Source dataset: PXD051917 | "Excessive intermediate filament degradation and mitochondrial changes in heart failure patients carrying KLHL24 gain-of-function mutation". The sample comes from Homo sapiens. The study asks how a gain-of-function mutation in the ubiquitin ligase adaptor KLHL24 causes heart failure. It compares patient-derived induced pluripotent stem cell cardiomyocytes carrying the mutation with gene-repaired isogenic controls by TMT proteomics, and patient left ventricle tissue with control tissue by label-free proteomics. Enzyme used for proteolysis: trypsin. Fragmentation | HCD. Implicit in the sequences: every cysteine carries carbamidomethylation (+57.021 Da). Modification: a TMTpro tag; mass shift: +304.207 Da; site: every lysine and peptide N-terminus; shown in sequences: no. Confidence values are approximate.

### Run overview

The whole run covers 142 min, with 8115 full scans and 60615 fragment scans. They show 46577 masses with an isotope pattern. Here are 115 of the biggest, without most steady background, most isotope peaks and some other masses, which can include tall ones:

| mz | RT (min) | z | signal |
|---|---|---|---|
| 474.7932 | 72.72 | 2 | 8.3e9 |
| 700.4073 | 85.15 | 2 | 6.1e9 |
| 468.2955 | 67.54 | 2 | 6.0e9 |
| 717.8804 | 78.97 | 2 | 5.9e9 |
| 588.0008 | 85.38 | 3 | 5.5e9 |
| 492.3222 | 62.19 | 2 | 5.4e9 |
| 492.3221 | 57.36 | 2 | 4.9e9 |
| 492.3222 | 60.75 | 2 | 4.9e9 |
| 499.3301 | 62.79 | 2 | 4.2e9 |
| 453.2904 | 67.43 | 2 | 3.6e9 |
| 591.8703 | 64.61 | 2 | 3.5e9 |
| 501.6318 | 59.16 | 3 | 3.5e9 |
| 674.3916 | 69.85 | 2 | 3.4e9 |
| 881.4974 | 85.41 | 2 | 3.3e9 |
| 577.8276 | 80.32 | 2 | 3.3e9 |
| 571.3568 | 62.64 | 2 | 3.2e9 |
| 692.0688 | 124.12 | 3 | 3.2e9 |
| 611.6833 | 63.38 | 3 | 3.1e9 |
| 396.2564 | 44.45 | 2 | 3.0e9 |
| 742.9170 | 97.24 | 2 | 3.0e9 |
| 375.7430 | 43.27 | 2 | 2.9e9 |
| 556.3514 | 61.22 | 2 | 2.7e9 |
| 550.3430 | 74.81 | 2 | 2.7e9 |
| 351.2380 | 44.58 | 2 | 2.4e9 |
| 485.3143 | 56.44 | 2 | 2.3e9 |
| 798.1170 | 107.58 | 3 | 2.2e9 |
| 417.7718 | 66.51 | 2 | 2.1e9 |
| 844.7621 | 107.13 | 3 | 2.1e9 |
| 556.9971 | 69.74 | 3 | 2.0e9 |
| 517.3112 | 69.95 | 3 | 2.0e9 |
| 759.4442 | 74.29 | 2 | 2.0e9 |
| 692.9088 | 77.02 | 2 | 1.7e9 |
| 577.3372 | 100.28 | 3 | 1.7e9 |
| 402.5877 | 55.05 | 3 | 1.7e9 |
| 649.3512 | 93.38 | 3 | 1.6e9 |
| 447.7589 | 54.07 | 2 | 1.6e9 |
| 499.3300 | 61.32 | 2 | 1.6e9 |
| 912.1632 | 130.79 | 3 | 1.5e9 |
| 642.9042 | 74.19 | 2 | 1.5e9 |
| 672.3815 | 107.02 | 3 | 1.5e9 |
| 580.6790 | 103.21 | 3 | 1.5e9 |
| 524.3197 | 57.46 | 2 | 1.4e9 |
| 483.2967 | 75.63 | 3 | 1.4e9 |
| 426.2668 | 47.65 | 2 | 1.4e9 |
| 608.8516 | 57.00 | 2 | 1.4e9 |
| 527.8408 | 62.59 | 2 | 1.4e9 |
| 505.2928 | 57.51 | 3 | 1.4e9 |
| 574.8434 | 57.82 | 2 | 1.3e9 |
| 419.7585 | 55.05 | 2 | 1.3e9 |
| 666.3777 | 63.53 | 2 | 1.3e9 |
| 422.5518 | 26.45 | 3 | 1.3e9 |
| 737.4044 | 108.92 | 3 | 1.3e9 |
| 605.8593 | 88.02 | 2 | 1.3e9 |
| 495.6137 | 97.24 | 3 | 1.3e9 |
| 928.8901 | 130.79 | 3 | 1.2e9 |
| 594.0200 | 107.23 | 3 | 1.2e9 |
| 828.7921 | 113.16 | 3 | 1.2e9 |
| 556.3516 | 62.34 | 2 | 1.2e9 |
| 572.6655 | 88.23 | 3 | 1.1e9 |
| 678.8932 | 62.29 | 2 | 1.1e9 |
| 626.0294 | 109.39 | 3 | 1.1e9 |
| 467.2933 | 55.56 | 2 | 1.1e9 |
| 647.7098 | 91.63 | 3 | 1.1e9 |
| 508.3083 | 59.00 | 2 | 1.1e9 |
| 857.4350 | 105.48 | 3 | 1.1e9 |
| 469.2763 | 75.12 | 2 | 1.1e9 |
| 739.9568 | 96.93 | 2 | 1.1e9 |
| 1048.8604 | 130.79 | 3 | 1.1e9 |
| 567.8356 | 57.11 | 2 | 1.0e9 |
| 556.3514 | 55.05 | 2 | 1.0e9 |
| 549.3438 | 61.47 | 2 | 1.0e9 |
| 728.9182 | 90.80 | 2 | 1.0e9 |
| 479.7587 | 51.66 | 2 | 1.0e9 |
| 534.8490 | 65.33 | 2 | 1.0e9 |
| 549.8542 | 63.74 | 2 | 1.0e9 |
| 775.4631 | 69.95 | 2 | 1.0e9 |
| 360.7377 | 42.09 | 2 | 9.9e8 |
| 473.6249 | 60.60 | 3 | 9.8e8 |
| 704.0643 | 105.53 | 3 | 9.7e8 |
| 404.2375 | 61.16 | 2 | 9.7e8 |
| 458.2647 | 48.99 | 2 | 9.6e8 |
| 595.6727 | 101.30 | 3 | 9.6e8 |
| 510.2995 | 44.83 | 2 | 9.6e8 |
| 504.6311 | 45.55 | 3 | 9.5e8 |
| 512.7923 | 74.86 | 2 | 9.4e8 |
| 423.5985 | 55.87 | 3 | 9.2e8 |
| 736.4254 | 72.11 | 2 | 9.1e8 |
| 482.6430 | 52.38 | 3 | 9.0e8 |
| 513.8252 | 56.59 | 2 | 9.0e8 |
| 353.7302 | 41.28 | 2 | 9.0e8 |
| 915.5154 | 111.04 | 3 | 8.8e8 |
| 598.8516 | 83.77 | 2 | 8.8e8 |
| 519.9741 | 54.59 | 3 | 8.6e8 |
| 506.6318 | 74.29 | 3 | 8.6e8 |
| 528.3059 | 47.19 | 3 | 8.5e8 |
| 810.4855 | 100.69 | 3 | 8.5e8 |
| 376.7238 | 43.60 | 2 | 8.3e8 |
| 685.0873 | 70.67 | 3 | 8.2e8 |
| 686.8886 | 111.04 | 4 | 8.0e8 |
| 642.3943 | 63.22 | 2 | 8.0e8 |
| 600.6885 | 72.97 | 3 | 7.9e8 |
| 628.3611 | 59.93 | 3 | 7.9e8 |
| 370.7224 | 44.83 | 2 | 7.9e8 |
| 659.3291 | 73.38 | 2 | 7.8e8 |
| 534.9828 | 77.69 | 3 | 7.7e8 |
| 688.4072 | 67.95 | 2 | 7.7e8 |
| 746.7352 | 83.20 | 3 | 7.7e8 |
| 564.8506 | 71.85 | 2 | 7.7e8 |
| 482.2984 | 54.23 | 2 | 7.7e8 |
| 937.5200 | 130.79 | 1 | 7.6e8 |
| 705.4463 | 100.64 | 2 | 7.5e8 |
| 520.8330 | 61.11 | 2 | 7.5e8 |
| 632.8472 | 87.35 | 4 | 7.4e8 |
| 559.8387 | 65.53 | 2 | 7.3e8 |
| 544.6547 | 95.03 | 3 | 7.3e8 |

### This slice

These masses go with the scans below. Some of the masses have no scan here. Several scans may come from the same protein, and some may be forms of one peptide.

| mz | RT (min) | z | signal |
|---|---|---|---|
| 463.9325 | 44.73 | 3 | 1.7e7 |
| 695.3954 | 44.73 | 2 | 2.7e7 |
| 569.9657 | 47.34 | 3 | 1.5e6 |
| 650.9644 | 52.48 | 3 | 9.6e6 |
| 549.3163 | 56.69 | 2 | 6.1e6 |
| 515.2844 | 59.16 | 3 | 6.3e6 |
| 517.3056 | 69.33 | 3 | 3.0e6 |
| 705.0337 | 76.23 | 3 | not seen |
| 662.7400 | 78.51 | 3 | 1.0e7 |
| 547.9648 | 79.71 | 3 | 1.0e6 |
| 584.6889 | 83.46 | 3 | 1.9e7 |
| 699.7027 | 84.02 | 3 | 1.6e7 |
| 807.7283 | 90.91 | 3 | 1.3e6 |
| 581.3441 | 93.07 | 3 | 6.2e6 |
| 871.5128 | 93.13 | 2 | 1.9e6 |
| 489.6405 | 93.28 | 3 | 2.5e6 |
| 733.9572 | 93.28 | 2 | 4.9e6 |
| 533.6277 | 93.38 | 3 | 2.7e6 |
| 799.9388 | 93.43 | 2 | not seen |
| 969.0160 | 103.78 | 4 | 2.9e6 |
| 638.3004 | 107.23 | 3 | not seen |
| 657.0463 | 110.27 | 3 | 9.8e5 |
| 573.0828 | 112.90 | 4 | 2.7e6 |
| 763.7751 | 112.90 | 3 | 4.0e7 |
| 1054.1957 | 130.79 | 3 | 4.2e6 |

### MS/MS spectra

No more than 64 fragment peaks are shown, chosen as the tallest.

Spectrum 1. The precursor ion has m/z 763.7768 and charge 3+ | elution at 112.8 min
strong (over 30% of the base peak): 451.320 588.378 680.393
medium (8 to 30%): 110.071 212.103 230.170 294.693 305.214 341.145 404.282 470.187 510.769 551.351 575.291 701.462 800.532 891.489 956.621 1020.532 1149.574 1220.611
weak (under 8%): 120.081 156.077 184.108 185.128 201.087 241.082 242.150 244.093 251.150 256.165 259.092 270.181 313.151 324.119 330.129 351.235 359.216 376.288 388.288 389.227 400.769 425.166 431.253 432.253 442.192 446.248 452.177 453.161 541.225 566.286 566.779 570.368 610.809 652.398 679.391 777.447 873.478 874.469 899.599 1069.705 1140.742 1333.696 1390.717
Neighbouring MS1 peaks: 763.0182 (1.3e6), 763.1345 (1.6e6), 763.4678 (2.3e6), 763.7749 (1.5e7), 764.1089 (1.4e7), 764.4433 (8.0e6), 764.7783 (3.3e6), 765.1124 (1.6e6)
Peak labels: 110.07 = imm H, 120.08 = imm F, 184.11 = int. PN-28, 185.13 = int. AL, 201.09 = int. EA, 212.10 = int. PN, 241.08 = int. EE-18, 242.15 = int. ALG, 244.09 = int. NE, 251.15 = int. LH, 256.17 = int. GVV, 259.09 = int. EE, 270.18 = int. LGV, 294.69 = y(2)^2, 305.21 = whole tag, 330.13 = int. EEA, 341.15 = int. EPN, 351.24 = y(3)^2, 376.29 = a(1), 400.77 = y(4)^2, 404.28 = b(1), 451.32 = y(1), 470.19 = int. EPNE, 541.23 = int. PNEEA, 551.35 = b(2), 570.37 = y(2)-18, 588.38 = y(2), 652.40 = a(3), 680.39 = b(3), 701.46 = y(3), 777.45 = b(4), 800.53 = y(4), 873.48 = b(5)-18, 874.47 = b(5)-17, 891.49 = b(5), 899.60 = y(5), 956.62 = y(6), 1020.53 = b(6), 1069.71 = y(7), 1140.74 = y(8), 1149.57 = b(7), 1220.61 = b(8), 1333.70 = b(9), 1390.72 = b(10)
Possible identities: {"VFEPNEEALGVVLHK": "99%"}
Source protein: Mitochondrial import inner membrane translocase subunit TIM44 (TIMM44, O43615)

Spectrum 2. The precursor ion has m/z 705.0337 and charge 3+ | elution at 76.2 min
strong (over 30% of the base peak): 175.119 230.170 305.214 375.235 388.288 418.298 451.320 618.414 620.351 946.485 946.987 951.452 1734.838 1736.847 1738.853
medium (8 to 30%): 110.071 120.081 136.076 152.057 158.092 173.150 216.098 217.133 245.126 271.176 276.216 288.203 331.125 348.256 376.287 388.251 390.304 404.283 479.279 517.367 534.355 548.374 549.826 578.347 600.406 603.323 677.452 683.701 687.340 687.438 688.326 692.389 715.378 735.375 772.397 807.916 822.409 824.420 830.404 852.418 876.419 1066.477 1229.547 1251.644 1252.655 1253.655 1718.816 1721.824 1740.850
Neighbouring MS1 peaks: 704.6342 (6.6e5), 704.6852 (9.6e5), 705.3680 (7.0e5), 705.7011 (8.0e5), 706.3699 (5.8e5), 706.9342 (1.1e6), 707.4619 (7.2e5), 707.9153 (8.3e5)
Peak labels: 120.08 = imm F, 136.08 = imm Y, 158.09 = y(1)-17, 175.12 = y(1), 271.18 = y(2)-17, 288.20 = y(2), 305.21 = whole tag, 603.32 = y(5)-17, 620.35 = y(5), 683.70 = precursor-64^3, 735.38 = y(6), 822.41 = y(7), 951.45 = y(8), 1066.48 = y(9), 1229.55 = y(10)
Possible identities: {"M(ox)KYDESDNAFIR": "99%"}
Source protein: Mitochondrial import inner membrane translocase subunit TIM44 (TIMM44, O43615)

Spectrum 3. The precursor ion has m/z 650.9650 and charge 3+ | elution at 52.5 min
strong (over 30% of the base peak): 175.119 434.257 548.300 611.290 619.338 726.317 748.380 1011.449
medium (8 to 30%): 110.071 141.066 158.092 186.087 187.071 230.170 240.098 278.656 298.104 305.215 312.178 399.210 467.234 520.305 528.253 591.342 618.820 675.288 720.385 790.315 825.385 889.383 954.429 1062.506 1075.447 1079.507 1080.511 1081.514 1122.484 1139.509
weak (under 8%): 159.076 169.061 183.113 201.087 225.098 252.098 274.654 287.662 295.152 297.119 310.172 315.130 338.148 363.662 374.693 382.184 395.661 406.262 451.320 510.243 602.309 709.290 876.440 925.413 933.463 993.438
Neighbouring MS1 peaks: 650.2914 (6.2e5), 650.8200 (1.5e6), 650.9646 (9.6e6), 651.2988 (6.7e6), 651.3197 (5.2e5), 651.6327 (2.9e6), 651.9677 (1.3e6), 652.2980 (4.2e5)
Peak labels: 110.07 = imm H, 158.09 = y(1)-17, 159.08 = int. GE-28, 169.06 = int. GE-18, 175.12 = y(1), 186.09 = int. NA, 187.07 = int. GE, 201.09 = int. AE, 225.10 = int. SH, 295.15 = y(2)-17, 297.12 = int. NAE-18, 305.22 = whole tag, 312.18 = y(2), 315.13 = int. NAE, 338.15 = y(5)^2, 363.66 = y(6)-64^2, 382.18 = y(3)-17, 395.66 = y(6)^2, 399.21 = y(3), 406.26 = a(1), 434.26 = b(1), 510.24 = y(4)-18, 520.31 = a(2), 528.25 = y(4), 548.30 = b(2), 591.34 = a(3), 602.31 = b(3)-17, 611.29 = y(5)-64, 619.34 = b(3), 675.29 = y(5), 720.39 = a(4), 726.32 = y(6)-64, 748.38 = b(4), 790.32 = y(6), 825.39 = y(7)-64, 876.44 = b(5), 889.38 = y(7), 933.46 = b(6), 954.43 = y(8)-64, 1011.45 = y(9)-64, 1062.51 = b(7), 1075.45 = y(9), 1139.51 = y(10)-64
Possible identities: {"ENAEQGEVDM(ox)ESHR": "99%"}
Source protein: CD99 antigen (CD99, P14209)

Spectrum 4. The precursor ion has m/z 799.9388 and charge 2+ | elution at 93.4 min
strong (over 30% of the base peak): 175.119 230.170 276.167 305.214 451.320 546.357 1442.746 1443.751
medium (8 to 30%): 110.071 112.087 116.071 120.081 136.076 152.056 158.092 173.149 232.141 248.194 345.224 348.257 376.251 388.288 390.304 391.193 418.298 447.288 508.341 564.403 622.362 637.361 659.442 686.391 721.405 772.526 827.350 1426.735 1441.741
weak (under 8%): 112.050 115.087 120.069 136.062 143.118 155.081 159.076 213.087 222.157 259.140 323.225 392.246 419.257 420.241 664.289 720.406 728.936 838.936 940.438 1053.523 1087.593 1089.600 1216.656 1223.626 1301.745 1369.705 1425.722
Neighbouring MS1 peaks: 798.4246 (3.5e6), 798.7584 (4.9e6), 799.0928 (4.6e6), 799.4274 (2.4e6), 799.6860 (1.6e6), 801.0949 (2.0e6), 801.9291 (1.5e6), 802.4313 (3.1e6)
Peak labels: 112.09 = imm R-17, 136.08 = imm Y, 158.09 = y(1)-17, 175.12 = y(1), 259.14 = y(2)-17, 276.17 = y(2), 305.21 = whole tag, 348.26 = a(1), 376.25 = b(1), 391.19 = y(3), 447.29 = b(2), 546.36 = b(3), 659.44 = b(4), 664.29 = y(6), 772.53 = b(5), 827.35 = y(7), 940.44 = y(8), 1053.52 = y(9), 1223.63 = y(11)
Possible identities: {"AAVLIYASDDTR": "99%"}
Source protein: Alpha-L-iduronidase (IDUA, P35475)

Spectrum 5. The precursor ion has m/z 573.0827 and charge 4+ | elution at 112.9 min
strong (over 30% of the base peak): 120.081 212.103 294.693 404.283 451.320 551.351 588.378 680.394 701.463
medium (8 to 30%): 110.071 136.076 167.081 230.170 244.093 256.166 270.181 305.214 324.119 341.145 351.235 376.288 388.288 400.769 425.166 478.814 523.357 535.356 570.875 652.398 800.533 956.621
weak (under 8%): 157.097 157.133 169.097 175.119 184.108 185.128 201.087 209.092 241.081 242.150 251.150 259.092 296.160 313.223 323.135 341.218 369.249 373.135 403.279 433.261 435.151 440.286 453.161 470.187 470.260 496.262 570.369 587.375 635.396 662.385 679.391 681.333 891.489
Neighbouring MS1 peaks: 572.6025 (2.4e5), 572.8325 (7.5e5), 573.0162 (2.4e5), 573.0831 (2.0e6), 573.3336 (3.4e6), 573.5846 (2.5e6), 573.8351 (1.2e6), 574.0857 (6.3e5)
Same neutral mass as scan 1, in a different charge state and at about the same time. Recurring here: that scan's y(1), y(2), y(2)^2, y(3), y(3)^2, y(4), y(4)^2 and y(6).
Peak labels: 110.07 = imm H, 120.08 = imm F, 157.10 = int. GV, 157.13 = int. AL-28, 184.11 = int. PN-28, 185.13 = int. AL, 201.09 = int. EA, 212.10 = int. PN, 241.08 = int. EE-18, 242.15 = int. ALG, 244.09 = int. NE, 251.15 = int. LH, 256.17 = int. GVV, 259.09 = int. EE, 270.18 = int. LGV, 294.69 = y(2)^2, 305.21 = whole tag, 323.14 = int. EPN-18, 341.15 = int. EPN, 341.22 = int. ALGV, 351.24 = y(3)^2, 369.25 = int. LGVV, 373.14 = int. NEE, 376.29 = a(1), 400.77 = y(4)^2, 404.28 = b(1), 451.32 = y(1), 470.19 = int. EPNE, 478.81 = y(6)^2, 523.36 = a(2), 535.36 = y(7)^2, 551.35 = b(2), 570.37 = y(2)-18, 570.88 = y(8)^2, 588.38 = y(2), 635.40 = y(9)^2, 652.40 = a(3), 662.39 = b(3)-18, 680.39 = b(3), 701.46 = y(3), 800.53 = y(4), 891.49 = b(5), 956.62 = y(6)
Possible identities: {"VFEPNEEALGVVLHK": "99%"}
Source protein: Mitochondrial import inner membrane translocase subunit TIM44 (TIMM44, O43615)

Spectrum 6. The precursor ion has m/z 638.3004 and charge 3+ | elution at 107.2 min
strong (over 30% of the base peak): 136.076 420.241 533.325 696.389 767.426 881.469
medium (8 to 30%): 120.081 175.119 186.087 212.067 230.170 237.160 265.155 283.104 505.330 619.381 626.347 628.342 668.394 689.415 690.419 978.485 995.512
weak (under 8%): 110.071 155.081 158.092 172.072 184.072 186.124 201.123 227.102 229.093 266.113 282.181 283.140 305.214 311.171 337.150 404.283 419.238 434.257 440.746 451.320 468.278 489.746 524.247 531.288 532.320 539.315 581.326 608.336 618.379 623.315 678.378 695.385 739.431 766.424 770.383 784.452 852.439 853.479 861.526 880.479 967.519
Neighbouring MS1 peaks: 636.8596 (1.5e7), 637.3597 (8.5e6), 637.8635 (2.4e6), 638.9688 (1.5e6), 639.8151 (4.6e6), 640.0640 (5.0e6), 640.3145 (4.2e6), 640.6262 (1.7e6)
Peak labels: 120.08 = imm F, 136.08 = imm Y, 158.09 = y(1)-17, 175.12 = y(1), 305.21 = whole tag, 468.28 = b(1), 524.25 = y(4), 539.32 = b(2), 608.34 = b(3)-18, 623.32 = y(5), 626.35 = b(3), 770.38 = y(6), 852.44 = b(5)
Possible identities: {"YASPEMCFVFSDR": "99%"}
Source protein: Adenylosuccinate lyase (ADSL, P30566)

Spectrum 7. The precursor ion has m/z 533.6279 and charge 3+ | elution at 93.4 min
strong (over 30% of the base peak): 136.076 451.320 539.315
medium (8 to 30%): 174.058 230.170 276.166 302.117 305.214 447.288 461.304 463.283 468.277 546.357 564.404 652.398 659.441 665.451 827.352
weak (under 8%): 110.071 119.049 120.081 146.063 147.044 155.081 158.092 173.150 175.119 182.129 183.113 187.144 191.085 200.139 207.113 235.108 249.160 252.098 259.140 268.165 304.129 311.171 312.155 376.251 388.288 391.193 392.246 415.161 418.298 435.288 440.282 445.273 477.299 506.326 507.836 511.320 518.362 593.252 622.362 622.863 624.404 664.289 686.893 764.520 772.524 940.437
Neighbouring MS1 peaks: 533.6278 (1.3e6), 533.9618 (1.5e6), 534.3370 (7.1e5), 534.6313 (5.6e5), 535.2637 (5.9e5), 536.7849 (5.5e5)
Same neutral mass as scan 4, in a different charge state and at about the same time. Recurring here: that scan's b(4), b(5), y(1), y(2), y(3), y(6), y(7) and y(8).
Peak labels: 136.08 = imm Y, 158.09 = y(1)-17, 175.12 = y(1), 207.11 = int. YA-28, 235.11 = int. YA, 259.14 = y(2)-17, 276.17 = y(2), 305.21 = whole tag, 376.25 = b(1), 391.19 = y(3), 447.29 = b(2), 518.36 = a(3), 546.36 = b(3), 593.25 = y(5), 659.44 = b(4), 664.29 = y(6), 772.52 = b(5), 827.35 = y(7), 940.44 = y(8)
Possible identities: {"AAVLIYASDDTR": "99%"}
Source protein: Alpha-L-iduronidase (IDUA, P35475)

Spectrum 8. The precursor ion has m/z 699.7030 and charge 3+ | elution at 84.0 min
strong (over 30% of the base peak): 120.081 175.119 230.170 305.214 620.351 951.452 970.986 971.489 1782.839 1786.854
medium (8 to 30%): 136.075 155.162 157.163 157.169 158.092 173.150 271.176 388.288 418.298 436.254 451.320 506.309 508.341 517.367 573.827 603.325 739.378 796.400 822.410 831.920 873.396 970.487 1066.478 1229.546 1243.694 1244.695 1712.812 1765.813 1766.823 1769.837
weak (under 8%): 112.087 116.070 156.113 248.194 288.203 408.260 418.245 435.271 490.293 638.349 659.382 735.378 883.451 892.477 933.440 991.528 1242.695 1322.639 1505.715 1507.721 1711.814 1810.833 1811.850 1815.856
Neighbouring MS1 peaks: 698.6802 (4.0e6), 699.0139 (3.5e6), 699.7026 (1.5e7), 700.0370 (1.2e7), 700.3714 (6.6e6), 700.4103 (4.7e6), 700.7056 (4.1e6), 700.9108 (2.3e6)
Compared with scan 2, the neutral mass is about 15.99 Da lighter. Recurring here: that scan's y(1), y(2), y(5), y(6), y(7), y(8), y(9) and y(10).
Peak labels: 112.09 = imm R-17, 120.08 = imm F, 136.08 = imm Y, 158.09 = y(1)-17, 175.12 = y(1), 271.18 = y(2)-17, 288.20 = y(2), 305.21 = whole tag, 408.26 = a(1), 418.25 = y(3)-17, 435.27 = y(3), 436.25 = b(1), 506.31 = y(4), 573.83 = b(4)^2, 603.33 = y(5)-17, 620.35 = y(5), 638.35 = b(5)^2, 735.38 = y(6), 739.38 = b(7)^2, 796.40 = b(8)^2, 822.41 = y(7), 831.92 = b(9)^2, 933.44 = y(8)-18, 951.45 = y(8), 1066.48 = y(9), 1229.55 = y(10)
Possible identities: {"MKYDESDNAFIR": "99%"}
Source protein: Mitochondrial import inner membrane translocase subunit TIM44 (TIMM44, O43615)

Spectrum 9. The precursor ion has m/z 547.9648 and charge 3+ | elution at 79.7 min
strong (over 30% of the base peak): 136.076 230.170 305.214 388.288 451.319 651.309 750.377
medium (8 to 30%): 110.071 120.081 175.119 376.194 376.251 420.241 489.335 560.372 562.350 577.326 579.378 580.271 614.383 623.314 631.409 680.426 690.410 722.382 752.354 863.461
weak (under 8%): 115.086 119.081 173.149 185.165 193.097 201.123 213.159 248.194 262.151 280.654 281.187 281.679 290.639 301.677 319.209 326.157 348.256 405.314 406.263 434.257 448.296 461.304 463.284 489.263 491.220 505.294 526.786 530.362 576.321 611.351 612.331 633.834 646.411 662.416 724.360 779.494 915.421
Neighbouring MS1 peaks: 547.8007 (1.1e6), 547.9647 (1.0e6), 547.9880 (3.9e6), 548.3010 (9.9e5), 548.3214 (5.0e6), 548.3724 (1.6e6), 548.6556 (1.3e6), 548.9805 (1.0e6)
Peak labels: 136.08 = imm Y, 305.21 = whole tag, 406.26 = b(1), 451.32 = y(1), 614.38 = y(2), 623.31 = b(3), 724.36 = a(4), 752.35 = b(4), 915.42 = b(5)
Possible identities: {"TCGEYIYK": "98%"}
Source protein: Splicing factor YJU2 (YJU2, Q9BW85)
Looks chimeric with: DCAVIVTQK (3+), giving 579.38 = y(2), 580.27 = b(2), 651.31 = b(3), 680.43 = y(3), 750.38 = b(4), 779.49 = y(4), 863.46 = b(5)

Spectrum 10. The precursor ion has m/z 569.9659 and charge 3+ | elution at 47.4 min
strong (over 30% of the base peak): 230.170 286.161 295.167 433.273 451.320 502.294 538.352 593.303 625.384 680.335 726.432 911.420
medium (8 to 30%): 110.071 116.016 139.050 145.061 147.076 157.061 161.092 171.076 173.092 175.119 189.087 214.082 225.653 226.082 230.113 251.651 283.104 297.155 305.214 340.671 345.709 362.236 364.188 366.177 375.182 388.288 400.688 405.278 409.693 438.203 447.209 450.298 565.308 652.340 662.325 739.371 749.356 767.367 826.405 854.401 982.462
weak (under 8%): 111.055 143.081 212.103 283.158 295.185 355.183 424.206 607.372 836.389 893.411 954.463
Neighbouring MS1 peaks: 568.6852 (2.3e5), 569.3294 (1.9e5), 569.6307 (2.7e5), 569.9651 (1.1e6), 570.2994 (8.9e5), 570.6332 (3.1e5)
Peak labels: 145.06 = int. SG, 161.09 = int. TS-28, 171.08 = int. TS-18, 173.09 = int. AT, 189.09 = int. TS, 212.10 = int. GAT-18, 230.11 = int. GAT, 305.21 = whole tag, 362.24 = b(1), 405.28 = a(2), 433.27 = b(2), 451.32 = y(1), 538.35 = y(2), 565.31 = a(3), 593.30 = b(3), 607.37 = y(3)-18, 625.38 = y(3), 652.34 = a(4), 662.33 = b(4)-18, 680.34 = b(4), 726.43 = y(4), 739.37 = a(5), 749.36 = b(5)-18, 767.37 = b(5), 826.41 = a(6), 836.39 = b(6)-18, 854.40 = b(6), 893.41 = b(7)-18, 911.42 = b(7), 954.46 = a(8), 982.46 = b(8)
Possible identities: {"GACSSSGATSSK": "99%"}
Source protein: DNA/RNA-binding protein KIN17 (KIN, O60870)

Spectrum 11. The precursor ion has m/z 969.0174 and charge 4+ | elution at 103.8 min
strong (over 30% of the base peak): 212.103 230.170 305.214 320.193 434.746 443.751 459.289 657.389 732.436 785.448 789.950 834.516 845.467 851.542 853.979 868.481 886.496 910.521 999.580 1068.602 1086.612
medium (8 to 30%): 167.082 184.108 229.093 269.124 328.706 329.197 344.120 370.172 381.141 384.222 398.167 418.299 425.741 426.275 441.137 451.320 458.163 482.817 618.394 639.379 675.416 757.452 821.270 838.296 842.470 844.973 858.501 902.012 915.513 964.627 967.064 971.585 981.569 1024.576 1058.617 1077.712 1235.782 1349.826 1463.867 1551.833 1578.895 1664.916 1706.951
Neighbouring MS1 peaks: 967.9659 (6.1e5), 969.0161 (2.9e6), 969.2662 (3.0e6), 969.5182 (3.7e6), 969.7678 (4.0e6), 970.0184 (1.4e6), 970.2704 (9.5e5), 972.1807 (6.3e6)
Peak labels: 184.11 = int. PN-28, 212.10 = int. PN, 229.09 = int. NN, 269.12 = int. PNG, 305.21 = whole tag, 344.12 = int. NND, 398.17 = int. PNGE, 426.28 = y(4)^2, 451.32 = y(1), 458.16 = int. NNND, 459.29 = b(2), 482.82 = y(5)^2, 618.39 = y(8)^2, 639.38 = b(4)-18, 657.39 = b(4), 675.42 = y(9)^2, 732.44 = y(10)^2, 757.45 = a(5), 785.45 = b(5), 789.95 = y(11)^2, 834.52 = y(4)-17, 844.97 = y(12)-18^2, 845.47 = y(12)-17^2, 851.54 = y(4), 853.98 = y(12)^2, 858.50 = a(6), 868.48 = b(6)-18, 886.50 = b(6), 902.01 = y(13)-17^2, 910.52 = y(13)^2, 964.63 = y(5), 967.06 = y(14)^2, 971.59 = a(7), 981.57 = b(7)-18, 999.58 = b(7), 1024.58 = y(15)^2, 1058.62 = a(8), 1068.60 = b(8)-18, 1077.71 = y(6), 1086.61 = b(8), 1235.78 = y(8), 1349.83 = y(9), 1463.87 = y(10), 1578.90 = y(11), 1706.95 = y(12)
Possible identities: {"PGPTQTLSPNGENNNDIIQDNNGTIIPFRK": "99%"}
Source protein: Microtubule-associated protein RP/EB family member 2 (MAPRE2, Q15555)

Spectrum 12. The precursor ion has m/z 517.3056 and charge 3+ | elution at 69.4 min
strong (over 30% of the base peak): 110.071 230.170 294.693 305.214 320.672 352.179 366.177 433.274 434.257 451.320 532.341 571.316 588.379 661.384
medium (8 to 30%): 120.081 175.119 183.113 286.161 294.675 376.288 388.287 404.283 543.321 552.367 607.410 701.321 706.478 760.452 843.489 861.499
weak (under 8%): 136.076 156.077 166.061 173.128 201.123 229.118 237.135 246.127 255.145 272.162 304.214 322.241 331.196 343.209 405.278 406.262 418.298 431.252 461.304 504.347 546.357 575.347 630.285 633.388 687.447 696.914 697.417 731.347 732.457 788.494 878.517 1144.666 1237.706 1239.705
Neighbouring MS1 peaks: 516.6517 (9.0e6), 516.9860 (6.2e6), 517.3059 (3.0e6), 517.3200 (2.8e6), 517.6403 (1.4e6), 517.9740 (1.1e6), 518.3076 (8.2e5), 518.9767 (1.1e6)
Peak labels: 110.07 = imm H, 286.16 = b(2)^2, 305.21 = whole tag, 366.18 = b(3)^2, 406.26 = a(1), 434.26 = b(1), 451.32 = y(1), 543.32 = a(2), 571.32 = b(2), 607.41 = y(3), 706.48 = y(4), 731.35 = b(3)
Possible identities: {"EHCLVGVK": "98%"}
Source protein: N(6)-adenosine-methyltransferase catalytic subunit METTL3 (METTL3, Q86U44)
Looks chimeric with: QVEVTVHK (3+), giving 532.34 = b(2), 588.38 = y(2), 661.38 = b(3), 687.45 = y(3), 760.45 = b(4), 788.49 = y(4), 861.50 = b(5)

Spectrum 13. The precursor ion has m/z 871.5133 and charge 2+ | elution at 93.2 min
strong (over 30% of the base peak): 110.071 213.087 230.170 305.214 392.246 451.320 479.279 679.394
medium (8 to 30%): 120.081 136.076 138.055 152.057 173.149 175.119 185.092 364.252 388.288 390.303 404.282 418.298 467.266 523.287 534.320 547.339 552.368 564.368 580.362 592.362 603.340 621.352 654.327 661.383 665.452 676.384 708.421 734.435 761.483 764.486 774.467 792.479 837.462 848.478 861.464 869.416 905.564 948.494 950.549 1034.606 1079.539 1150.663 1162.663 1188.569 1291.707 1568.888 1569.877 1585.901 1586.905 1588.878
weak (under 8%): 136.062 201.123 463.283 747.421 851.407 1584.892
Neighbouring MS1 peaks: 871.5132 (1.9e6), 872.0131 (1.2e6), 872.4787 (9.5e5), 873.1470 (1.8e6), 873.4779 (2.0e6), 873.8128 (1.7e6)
Peak labels: 305.21 = whole tag, 364.25 = a(1), 392.25 = b(1), 451.32 = y(1), 467.27 = y(5)-17^2, 479.28 = b(2), 564.37 = a(3), 580.36 = y(2), 592.36 = b(3), 661.38 = b(4)-18, 679.39 = b(4), 708.42 = y(3), 764.49 = a(5), 774.47 = b(5)-18, 792.48 = b(5), 837.46 = y(4), 905.56 = b(6), 950.55 = y(5), 1034.61 = b(7), 1150.66 = y(7), 1162.66 = b(8), 1291.71 = b(9)
Possible identities: {"SSISILEQEK": "99%"}
Source protein: Alpha-L-iduronidase (IDUA, P35475)
Looks chimeric with: LEEANSMLTK (2+), giving 547.34 = b(2), 552.37 = y(2), 665.45 = y(3), 676.38 = b(3), 747.42 = b(4), 861.46 = b(5), 948.49 = b(6), 1079.54 = b(7)

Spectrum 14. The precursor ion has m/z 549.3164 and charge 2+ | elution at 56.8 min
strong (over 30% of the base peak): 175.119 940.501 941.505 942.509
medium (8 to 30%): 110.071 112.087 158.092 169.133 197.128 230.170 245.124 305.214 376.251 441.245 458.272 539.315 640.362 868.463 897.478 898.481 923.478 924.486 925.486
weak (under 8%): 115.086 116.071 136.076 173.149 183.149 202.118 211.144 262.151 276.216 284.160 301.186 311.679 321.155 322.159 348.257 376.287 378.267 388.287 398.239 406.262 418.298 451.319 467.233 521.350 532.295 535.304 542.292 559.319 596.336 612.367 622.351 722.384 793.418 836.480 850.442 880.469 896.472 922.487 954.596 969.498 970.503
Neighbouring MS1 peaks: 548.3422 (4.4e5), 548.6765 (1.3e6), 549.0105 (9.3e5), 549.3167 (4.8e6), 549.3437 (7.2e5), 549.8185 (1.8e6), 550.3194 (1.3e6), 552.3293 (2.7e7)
Peak labels: 112.09 = imm R-17, 136.08 = imm Y, 158.09 = y(1)-17, 175.12 = y(1), 245.12 = y(2)-17, 262.15 = y(2), 284.16 = int. PVS, 305.21 = whole tag, 348.26 = a(1), 376.25 = b(1), 441.25 = y(4)-17, 458.27 = y(4), 539.32 = b(2), 542.29 = y(5)-17, 559.32 = y(5), 612.37 = a(3), 622.35 = b(3)-18, 640.36 = b(3), 722.38 = y(6), 836.48 = b(5)
Possible identities: {"AYTPVSR": "80%"}
Source protein: Alpha-L-iduronidase (IDUA, P35475), if the peptide is right

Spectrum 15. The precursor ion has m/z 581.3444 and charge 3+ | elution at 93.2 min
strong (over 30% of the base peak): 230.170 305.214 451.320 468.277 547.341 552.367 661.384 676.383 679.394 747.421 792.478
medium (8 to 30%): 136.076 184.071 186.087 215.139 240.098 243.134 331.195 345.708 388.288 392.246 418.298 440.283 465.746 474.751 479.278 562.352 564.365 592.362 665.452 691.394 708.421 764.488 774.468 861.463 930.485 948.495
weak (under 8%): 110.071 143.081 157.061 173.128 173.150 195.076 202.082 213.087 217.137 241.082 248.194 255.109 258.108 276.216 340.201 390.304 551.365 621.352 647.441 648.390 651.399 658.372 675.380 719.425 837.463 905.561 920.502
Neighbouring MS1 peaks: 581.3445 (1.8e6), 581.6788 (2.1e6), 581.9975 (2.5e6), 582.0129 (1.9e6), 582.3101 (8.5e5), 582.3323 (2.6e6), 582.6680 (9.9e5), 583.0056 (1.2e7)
Same neutral mass as scan 13, at another charge and at about the same time. Recurring here: that scan's b(2), b(3), b(4), b(5), b(6), y(1), y(3) and y(4).
Peak labels: 305.21 = whole tag, 345.71 = y(3)-18^2, 392.25 = b(1), 451.32 = y(1), 479.28 = b(2), 562.35 = y(2)-18, 564.37 = a(3), 592.36 = b(3), 651.40 = a(4), 661.38 = b(4)-18, 679.39 = b(4), 691.39 = y(3)-17, 708.42 = y(3), 764.49 = a(5), 774.47 = b(5)-18, 792.48 = b(5), 837.46 = y(4), 905.56 = b(6)
Possible identities: {"SSISILEQEK": "99%"}
Source protein: Alpha-L-iduronidase (IDUA, P35475)
Looks chimeric with: LEEANSMLTK (3+), giving 547.34 = b(2), 552.37 = y(2), 665.45 = y(3), 676.38 = b(3), 747.42 = b(4), 861.46 = b(5), 948.50 = b(6)

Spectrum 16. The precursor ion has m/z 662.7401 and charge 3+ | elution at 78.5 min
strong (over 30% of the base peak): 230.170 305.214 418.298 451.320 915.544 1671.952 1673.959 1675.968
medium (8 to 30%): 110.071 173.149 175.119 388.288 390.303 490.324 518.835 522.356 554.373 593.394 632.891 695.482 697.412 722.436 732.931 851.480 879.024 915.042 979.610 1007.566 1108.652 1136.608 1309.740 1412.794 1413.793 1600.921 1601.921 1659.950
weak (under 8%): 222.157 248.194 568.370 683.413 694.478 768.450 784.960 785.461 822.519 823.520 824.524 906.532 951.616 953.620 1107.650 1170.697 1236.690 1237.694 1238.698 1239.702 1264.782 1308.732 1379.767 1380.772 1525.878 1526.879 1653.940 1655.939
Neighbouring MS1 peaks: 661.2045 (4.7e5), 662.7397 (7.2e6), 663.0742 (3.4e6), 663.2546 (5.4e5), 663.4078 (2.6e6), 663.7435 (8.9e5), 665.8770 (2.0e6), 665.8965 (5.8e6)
Peak labels: 305.21 = whole tag, 390.30 = a(1), 418.30 = b(1), 451.32 = y(1), 490.32 = b(3)^2, 518.84 = b(4)^2, 522.36 = y(2), 568.37 = b(5)^2, 593.39 = y(3), 632.89 = b(6)^2, 697.41 = b(7)^2, 722.44 = y(4), 732.93 = b(8)^2, 768.45 = b(9)^2, 784.96 = y(9)^2, 785.46 = y(9)^2 isotope, 851.48 = y(5), 1007.57 = y(7), 1136.61 = y(8), 1264.78 = b(6)
Possible identities: {"IKEGVEEAAK": "99%"}
Source protein: Mitochondrial import inner membrane translocase subunit TIM44 (TIMM44, O43615)

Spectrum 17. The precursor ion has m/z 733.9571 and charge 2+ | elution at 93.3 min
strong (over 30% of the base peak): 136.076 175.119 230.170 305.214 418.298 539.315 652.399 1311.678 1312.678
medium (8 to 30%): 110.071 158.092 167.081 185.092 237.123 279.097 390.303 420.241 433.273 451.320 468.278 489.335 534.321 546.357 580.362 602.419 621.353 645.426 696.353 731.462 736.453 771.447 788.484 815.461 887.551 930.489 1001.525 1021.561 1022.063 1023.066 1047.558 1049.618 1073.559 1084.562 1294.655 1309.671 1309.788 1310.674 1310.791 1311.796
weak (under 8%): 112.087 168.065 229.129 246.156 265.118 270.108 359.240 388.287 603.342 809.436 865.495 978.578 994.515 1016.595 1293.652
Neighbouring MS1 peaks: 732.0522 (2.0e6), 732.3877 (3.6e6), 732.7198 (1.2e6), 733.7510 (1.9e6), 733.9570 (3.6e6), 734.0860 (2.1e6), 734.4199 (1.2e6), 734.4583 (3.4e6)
Peak labels: 305.21 = whole tag, 390.30 = a(1), 418.30 = b(1), 451.32 = y(1), 489.34 = b(2), 580.36 = y(2), 602.42 = b(3), 731.46 = b(4), 736.45 = y(4), 788.48 = b(5), 865.50 = y(5), 887.55 = b(6), 978.58 = y(6), 1016.60 = b(7), 1049.62 = y(7)
Possible identities: {"LALEGVEK": "99%"}
Source protein: Microtubule-associated protein RP/EB family member 2 (MAPRE2, Q15555)
Looks chimeric with: DFELNALNAR (2+), giving 175.12 = y(1), 246.16 = y(2), 696.35 = b(3), 771.45 = y(7), 809.44 = b(4), 994.52 = b(6), 1047.56 = y(9)

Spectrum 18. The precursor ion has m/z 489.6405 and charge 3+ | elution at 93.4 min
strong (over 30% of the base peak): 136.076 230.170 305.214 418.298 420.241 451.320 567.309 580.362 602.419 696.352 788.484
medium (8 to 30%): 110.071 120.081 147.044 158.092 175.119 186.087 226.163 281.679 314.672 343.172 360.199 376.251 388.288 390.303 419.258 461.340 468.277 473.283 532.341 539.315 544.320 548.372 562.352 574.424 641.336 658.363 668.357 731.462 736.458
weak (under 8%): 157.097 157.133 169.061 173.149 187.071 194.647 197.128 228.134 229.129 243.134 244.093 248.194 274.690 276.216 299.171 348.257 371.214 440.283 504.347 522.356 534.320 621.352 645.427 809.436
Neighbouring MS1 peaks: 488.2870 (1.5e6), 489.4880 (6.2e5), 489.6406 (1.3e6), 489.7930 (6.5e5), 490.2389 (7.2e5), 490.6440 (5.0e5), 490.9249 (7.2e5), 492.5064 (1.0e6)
The same neutral mass as scan 17, in a different charge state and at about the same time. The peaks in common include that scan's b(1), b(3), b(4), b(5), y(1), y(2) and y(4).
Peak labels: 226.16 = y(1)^2, 281.68 = y(2)-18^2, 305.21 = whole tag, 390.30 = a(1), 418.30 = b(1), 451.32 = y(1), 461.34 = a(2), 562.35 = y(2)-18, 574.42 = a(3), 580.36 = y(2), 602.42 = b(3), 731.46 = b(4), 736.46 = y(4), 788.48 = b(5)
Possible identities: {"LALEGVEK": "99%"}
Source protein: Microtubule-associated protein RP/EB family member 2 (MAPRE2, Q15555)

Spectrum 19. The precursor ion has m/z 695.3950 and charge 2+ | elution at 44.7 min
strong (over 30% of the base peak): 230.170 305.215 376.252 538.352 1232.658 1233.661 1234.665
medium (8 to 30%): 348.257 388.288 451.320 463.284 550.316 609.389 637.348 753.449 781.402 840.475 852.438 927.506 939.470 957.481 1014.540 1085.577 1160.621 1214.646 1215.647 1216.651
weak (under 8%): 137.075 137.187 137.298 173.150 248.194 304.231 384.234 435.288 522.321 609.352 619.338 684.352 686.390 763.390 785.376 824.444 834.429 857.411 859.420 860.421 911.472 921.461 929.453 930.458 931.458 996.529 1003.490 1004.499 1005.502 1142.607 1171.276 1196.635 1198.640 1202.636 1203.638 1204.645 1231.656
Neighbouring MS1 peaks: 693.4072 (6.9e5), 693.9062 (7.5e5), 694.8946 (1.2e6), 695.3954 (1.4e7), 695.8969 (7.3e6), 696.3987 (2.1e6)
Peak labels: 305.22 = whole tag, 348.26 = a(1), 376.25 = b(1), 435.29 = a(2), 451.32 = y(1), 463.28 = b(2), 522.32 = a(3), 538.35 = y(2), 550.32 = b(3), 609.35 = a(4), 609.39 = y(3), 619.34 = b(4)-18, 637.35 = b(4), 686.39 = precursor-18^2, 753.45 = y(5), 763.39 = b(6)-18, 781.40 = b(6), 824.44 = a(7), 834.43 = b(7)-18, 840.48 = y(6), 852.44 = b(7), 911.47 = a(8), 921.46 = b(8)-18, 927.51 = y(7), 939.47 = b(8), 996.53 = y(8)-18, 1014.54 = y(8)
Possible identities: {"ASSSGSASK": "99%"}
Source protein: Microtubule-associated protein RP/EB family member 2 (MAPRE2, Q15555)

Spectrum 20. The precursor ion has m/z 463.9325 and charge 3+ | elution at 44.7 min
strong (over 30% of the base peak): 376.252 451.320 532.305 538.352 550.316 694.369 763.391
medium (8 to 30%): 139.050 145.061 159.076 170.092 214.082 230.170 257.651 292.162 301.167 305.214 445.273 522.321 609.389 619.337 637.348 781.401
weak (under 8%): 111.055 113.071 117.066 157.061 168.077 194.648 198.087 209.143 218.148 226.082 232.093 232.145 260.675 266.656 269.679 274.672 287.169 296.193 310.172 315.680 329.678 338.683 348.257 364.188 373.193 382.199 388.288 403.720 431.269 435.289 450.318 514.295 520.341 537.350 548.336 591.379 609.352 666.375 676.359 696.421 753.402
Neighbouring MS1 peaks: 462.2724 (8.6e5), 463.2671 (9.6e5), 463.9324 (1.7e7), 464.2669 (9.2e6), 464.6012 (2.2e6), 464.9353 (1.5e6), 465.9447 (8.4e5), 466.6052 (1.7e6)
The same neutral mass as scan 19, at another charge and at about the same time. Shared peaks include scan 19's b(1), b(3), b(4), b(6), y(1), y(2) and y(3).
Peak labels: 117.07 = int. SG-28, 145.06 = int. SG, 159.08 = int. SA, 214.08 = int. SSG-18, 232.09 = int. SSG, 260.68 = y(2)-18^2, 269.68 = y(2)^2, 296.19 = y(3)-18^2, 305.21 = whole tag, 348.26 = a(1), 376.25 = b(1), 435.29 = a(2), 445.27 = b(2)-18, 451.32 = y(1), 520.34 = y(2)-18, 522.32 = a(3), 532.31 = b(3)-18, 538.35 = y(2), 550.32 = b(3), 591.38 = y(3)-18, 609.35 = a(4), 609.39 = y(3), 619.34 = b(4)-18, 637.35 = b(4), 666.38 = a(5), 676.36 = b(5)-18, 694.37 = b(5), 696.42 = y(4), 753.40 = a(6), 763.39 = b(6)-18, 781.40 = b(6)
Possible identities: {"ASSSGSASK": "99%"}
Source protein: Microtubule-associated protein RP/EB family member 2 (MAPRE2, Q15555)

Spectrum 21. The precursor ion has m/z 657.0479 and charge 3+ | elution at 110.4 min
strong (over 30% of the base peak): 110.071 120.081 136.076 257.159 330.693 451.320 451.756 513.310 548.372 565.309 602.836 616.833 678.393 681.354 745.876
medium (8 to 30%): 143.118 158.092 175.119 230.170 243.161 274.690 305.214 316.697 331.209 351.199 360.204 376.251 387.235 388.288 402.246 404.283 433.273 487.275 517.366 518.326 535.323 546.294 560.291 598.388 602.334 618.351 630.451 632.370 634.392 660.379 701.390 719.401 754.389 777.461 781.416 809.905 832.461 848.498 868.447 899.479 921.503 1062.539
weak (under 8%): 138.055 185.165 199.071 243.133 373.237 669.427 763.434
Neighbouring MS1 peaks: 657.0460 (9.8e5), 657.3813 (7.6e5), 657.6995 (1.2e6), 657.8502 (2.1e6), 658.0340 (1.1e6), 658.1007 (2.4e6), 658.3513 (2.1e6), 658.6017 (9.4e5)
Peak labels: 120.08 = imm F, 274.69 = y(2)^2, 305.21 = whole tag, 404.28 = b(1), 451.32 = y(1), 518.33 = b(2), 548.37 = y(2), 632.37 = b(3), 660.38 = y(9)-18^2, 701.39 = b(4)-18, 719.40 = b(4), 1062.54 = b(7)
Possible identities: {"VNNSIDDVFLPK": "99%"}
Source protein: Isoform 2 of Protein FAM193A (FAM193A, P78312-2) (or a close relative)

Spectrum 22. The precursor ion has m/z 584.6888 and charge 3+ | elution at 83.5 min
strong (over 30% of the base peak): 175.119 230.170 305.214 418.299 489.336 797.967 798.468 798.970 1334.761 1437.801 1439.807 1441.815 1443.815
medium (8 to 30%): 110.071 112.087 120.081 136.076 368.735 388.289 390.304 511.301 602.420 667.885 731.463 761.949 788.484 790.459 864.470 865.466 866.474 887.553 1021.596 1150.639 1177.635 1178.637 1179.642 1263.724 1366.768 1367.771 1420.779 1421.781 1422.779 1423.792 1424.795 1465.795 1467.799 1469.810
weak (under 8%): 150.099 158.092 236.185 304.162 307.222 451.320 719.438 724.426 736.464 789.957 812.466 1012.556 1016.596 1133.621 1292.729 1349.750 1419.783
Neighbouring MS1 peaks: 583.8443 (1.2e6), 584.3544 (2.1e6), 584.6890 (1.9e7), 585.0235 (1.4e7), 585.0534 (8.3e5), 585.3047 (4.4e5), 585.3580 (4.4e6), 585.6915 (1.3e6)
Against scan 18, this peptide measures about 285.14 Da heavier. Recurring here: scan 18's b(1), b(3), b(4) and b(5). Shifted by that mass, divided by the ion's charge: that scan's y(1) to 736.46 (y(3) here), y(1)^2 to 368.74 (y(3)^2 here), y(4) to 1021.60 (y(6) here).
Peak labels: 112.09 = imm R-17, 158.09 = y(1)-17, 175.12 = y(1), 304.16 = y(2), 305.21 = whole tag, 368.74 = y(3)^2, 390.30 = a(1), 418.30 = b(1), 489.34 = b(2), 511.30 = y(6)^2, 602.42 = b(3), 667.89 = y(9)^2, 719.44 = y(3)-17, 731.46 = b(4), 736.46 = y(3), 788.48 = b(5), 790.46 = int. VEKE, 887.55 = b(6), 1016.60 = b(7), 1021.60 = y(6), 1133.62 = y(7)-17, 1150.64 = y(7), 1263.72 = y(8), 1334.76 = y(9)
Possible identities: {"LALEGVEKER": "99%"}
Source protein: Microtubule-associated protein RP/EB family member 2 (MAPRE2, Q15555)

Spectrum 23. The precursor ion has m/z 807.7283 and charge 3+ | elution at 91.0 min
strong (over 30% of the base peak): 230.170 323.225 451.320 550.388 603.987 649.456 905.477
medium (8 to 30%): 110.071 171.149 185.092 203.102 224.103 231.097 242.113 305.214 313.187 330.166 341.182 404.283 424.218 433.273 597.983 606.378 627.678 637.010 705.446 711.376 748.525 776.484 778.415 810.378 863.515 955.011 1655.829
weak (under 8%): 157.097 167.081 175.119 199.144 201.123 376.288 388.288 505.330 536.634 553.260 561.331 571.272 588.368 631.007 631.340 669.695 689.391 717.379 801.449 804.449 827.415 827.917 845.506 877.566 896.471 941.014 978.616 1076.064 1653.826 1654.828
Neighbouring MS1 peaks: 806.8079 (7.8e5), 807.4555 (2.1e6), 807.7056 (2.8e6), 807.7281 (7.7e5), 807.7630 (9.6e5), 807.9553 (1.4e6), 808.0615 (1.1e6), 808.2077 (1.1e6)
Peak labels: 175.12 = y(1), 305.21 = whole tag, 433.27 = b(1), 561.33 = b(2), 689.39 = b(3), 801.45 = y(7)
Possible identities: {"QQQEEDEQETAALLEEAR": "90%"}
Source protein: Splicing factor YJU2 (YJU2, Q9BW85)

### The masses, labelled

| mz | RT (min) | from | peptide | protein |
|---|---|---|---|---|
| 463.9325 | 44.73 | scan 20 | ASSSGSASK | MAPRE2 |
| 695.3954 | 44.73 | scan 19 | ASSSGSASK | MAPRE2 |
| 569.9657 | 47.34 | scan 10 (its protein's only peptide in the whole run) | GACSSSGATSSK | KIN (rests on one peptide) |
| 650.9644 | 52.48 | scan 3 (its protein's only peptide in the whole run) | ENAEQGEVDM(ox)ESHR | CD99 (rests on one peptide) |
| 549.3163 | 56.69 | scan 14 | AYTPVSR (uncertain) | IDUA, if the peptide is right |
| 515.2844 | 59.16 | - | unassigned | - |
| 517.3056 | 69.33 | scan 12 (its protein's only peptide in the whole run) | EHCLVGVK | METTL3 (rests on one peptide) |
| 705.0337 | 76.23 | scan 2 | M(ox)KYDESDNAFIR | TIMM44 |
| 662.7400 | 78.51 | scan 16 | IKEGVEEAAK | TIMM44 |
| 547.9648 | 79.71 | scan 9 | TCGEYIYK | YJU2 |
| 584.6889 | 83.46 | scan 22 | LALEGVEKER | MAPRE2 |
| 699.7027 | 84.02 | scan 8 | MKYDESDNAFIR | TIMM44 |
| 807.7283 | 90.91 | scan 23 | QQQEEDEQETAALLEEAR | YJU2 |
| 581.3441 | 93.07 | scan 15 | SSISILEQEK | IDUA |
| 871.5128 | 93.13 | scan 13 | SSISILEQEK | IDUA |
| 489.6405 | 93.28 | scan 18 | LALEGVEK | MAPRE2 |
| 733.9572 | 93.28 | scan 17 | LALEGVEK | MAPRE2 |
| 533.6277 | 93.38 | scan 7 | AAVLIYASDDTR | IDUA |
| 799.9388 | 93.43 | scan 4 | AAVLIYASDDTR | IDUA |
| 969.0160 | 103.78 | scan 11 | PGPTQTLSPNGENNNDIIQDNNGTIIPFRK | MAPRE2 |
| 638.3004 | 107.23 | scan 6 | YASPEMCFVFSDR | ADSL |
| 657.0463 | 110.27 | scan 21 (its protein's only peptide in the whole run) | VNNSIDDVFLPK | FAM193A (or a close relative) (rests on one peptide) |
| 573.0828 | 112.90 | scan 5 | VFEPNEEALGVVLHK | TIMM44 |
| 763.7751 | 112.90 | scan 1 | VFEPNEEALGVVLHK | TIMM44 |
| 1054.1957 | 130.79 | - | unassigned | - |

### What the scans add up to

- Scans 1, 2, 5, 8 and 16: 3 peptides of Mitochondrial import inner membrane translocase subunit TIM44 (TIMM44, O43615). These scans cover residues 145-154, 223-237 and 263-274 of its 452 residues.
- Scans 4, 7, 13 and 15: 2 peptides of Alpha-L-iduronidase (IDUA, P35475). These scans cover residues 268-277 and 436-447 of its 653 residues. Scan 14 may belong here too.
- Scans 9 and 23: 2 peptides of Splicing factor YJU2 (YJU2, Q9BW85). These scans cover residues 45-52 and 186-203 of its 323 residues.
- Scans 11, 17, 18, 19, 20 and 22: 4 peptides of Microtubule-associated protein RP/EB family member 2 (MAPRE2, Q15555). These scans cover residues 2-31, 227-235 and 256-265 of its 327 residues.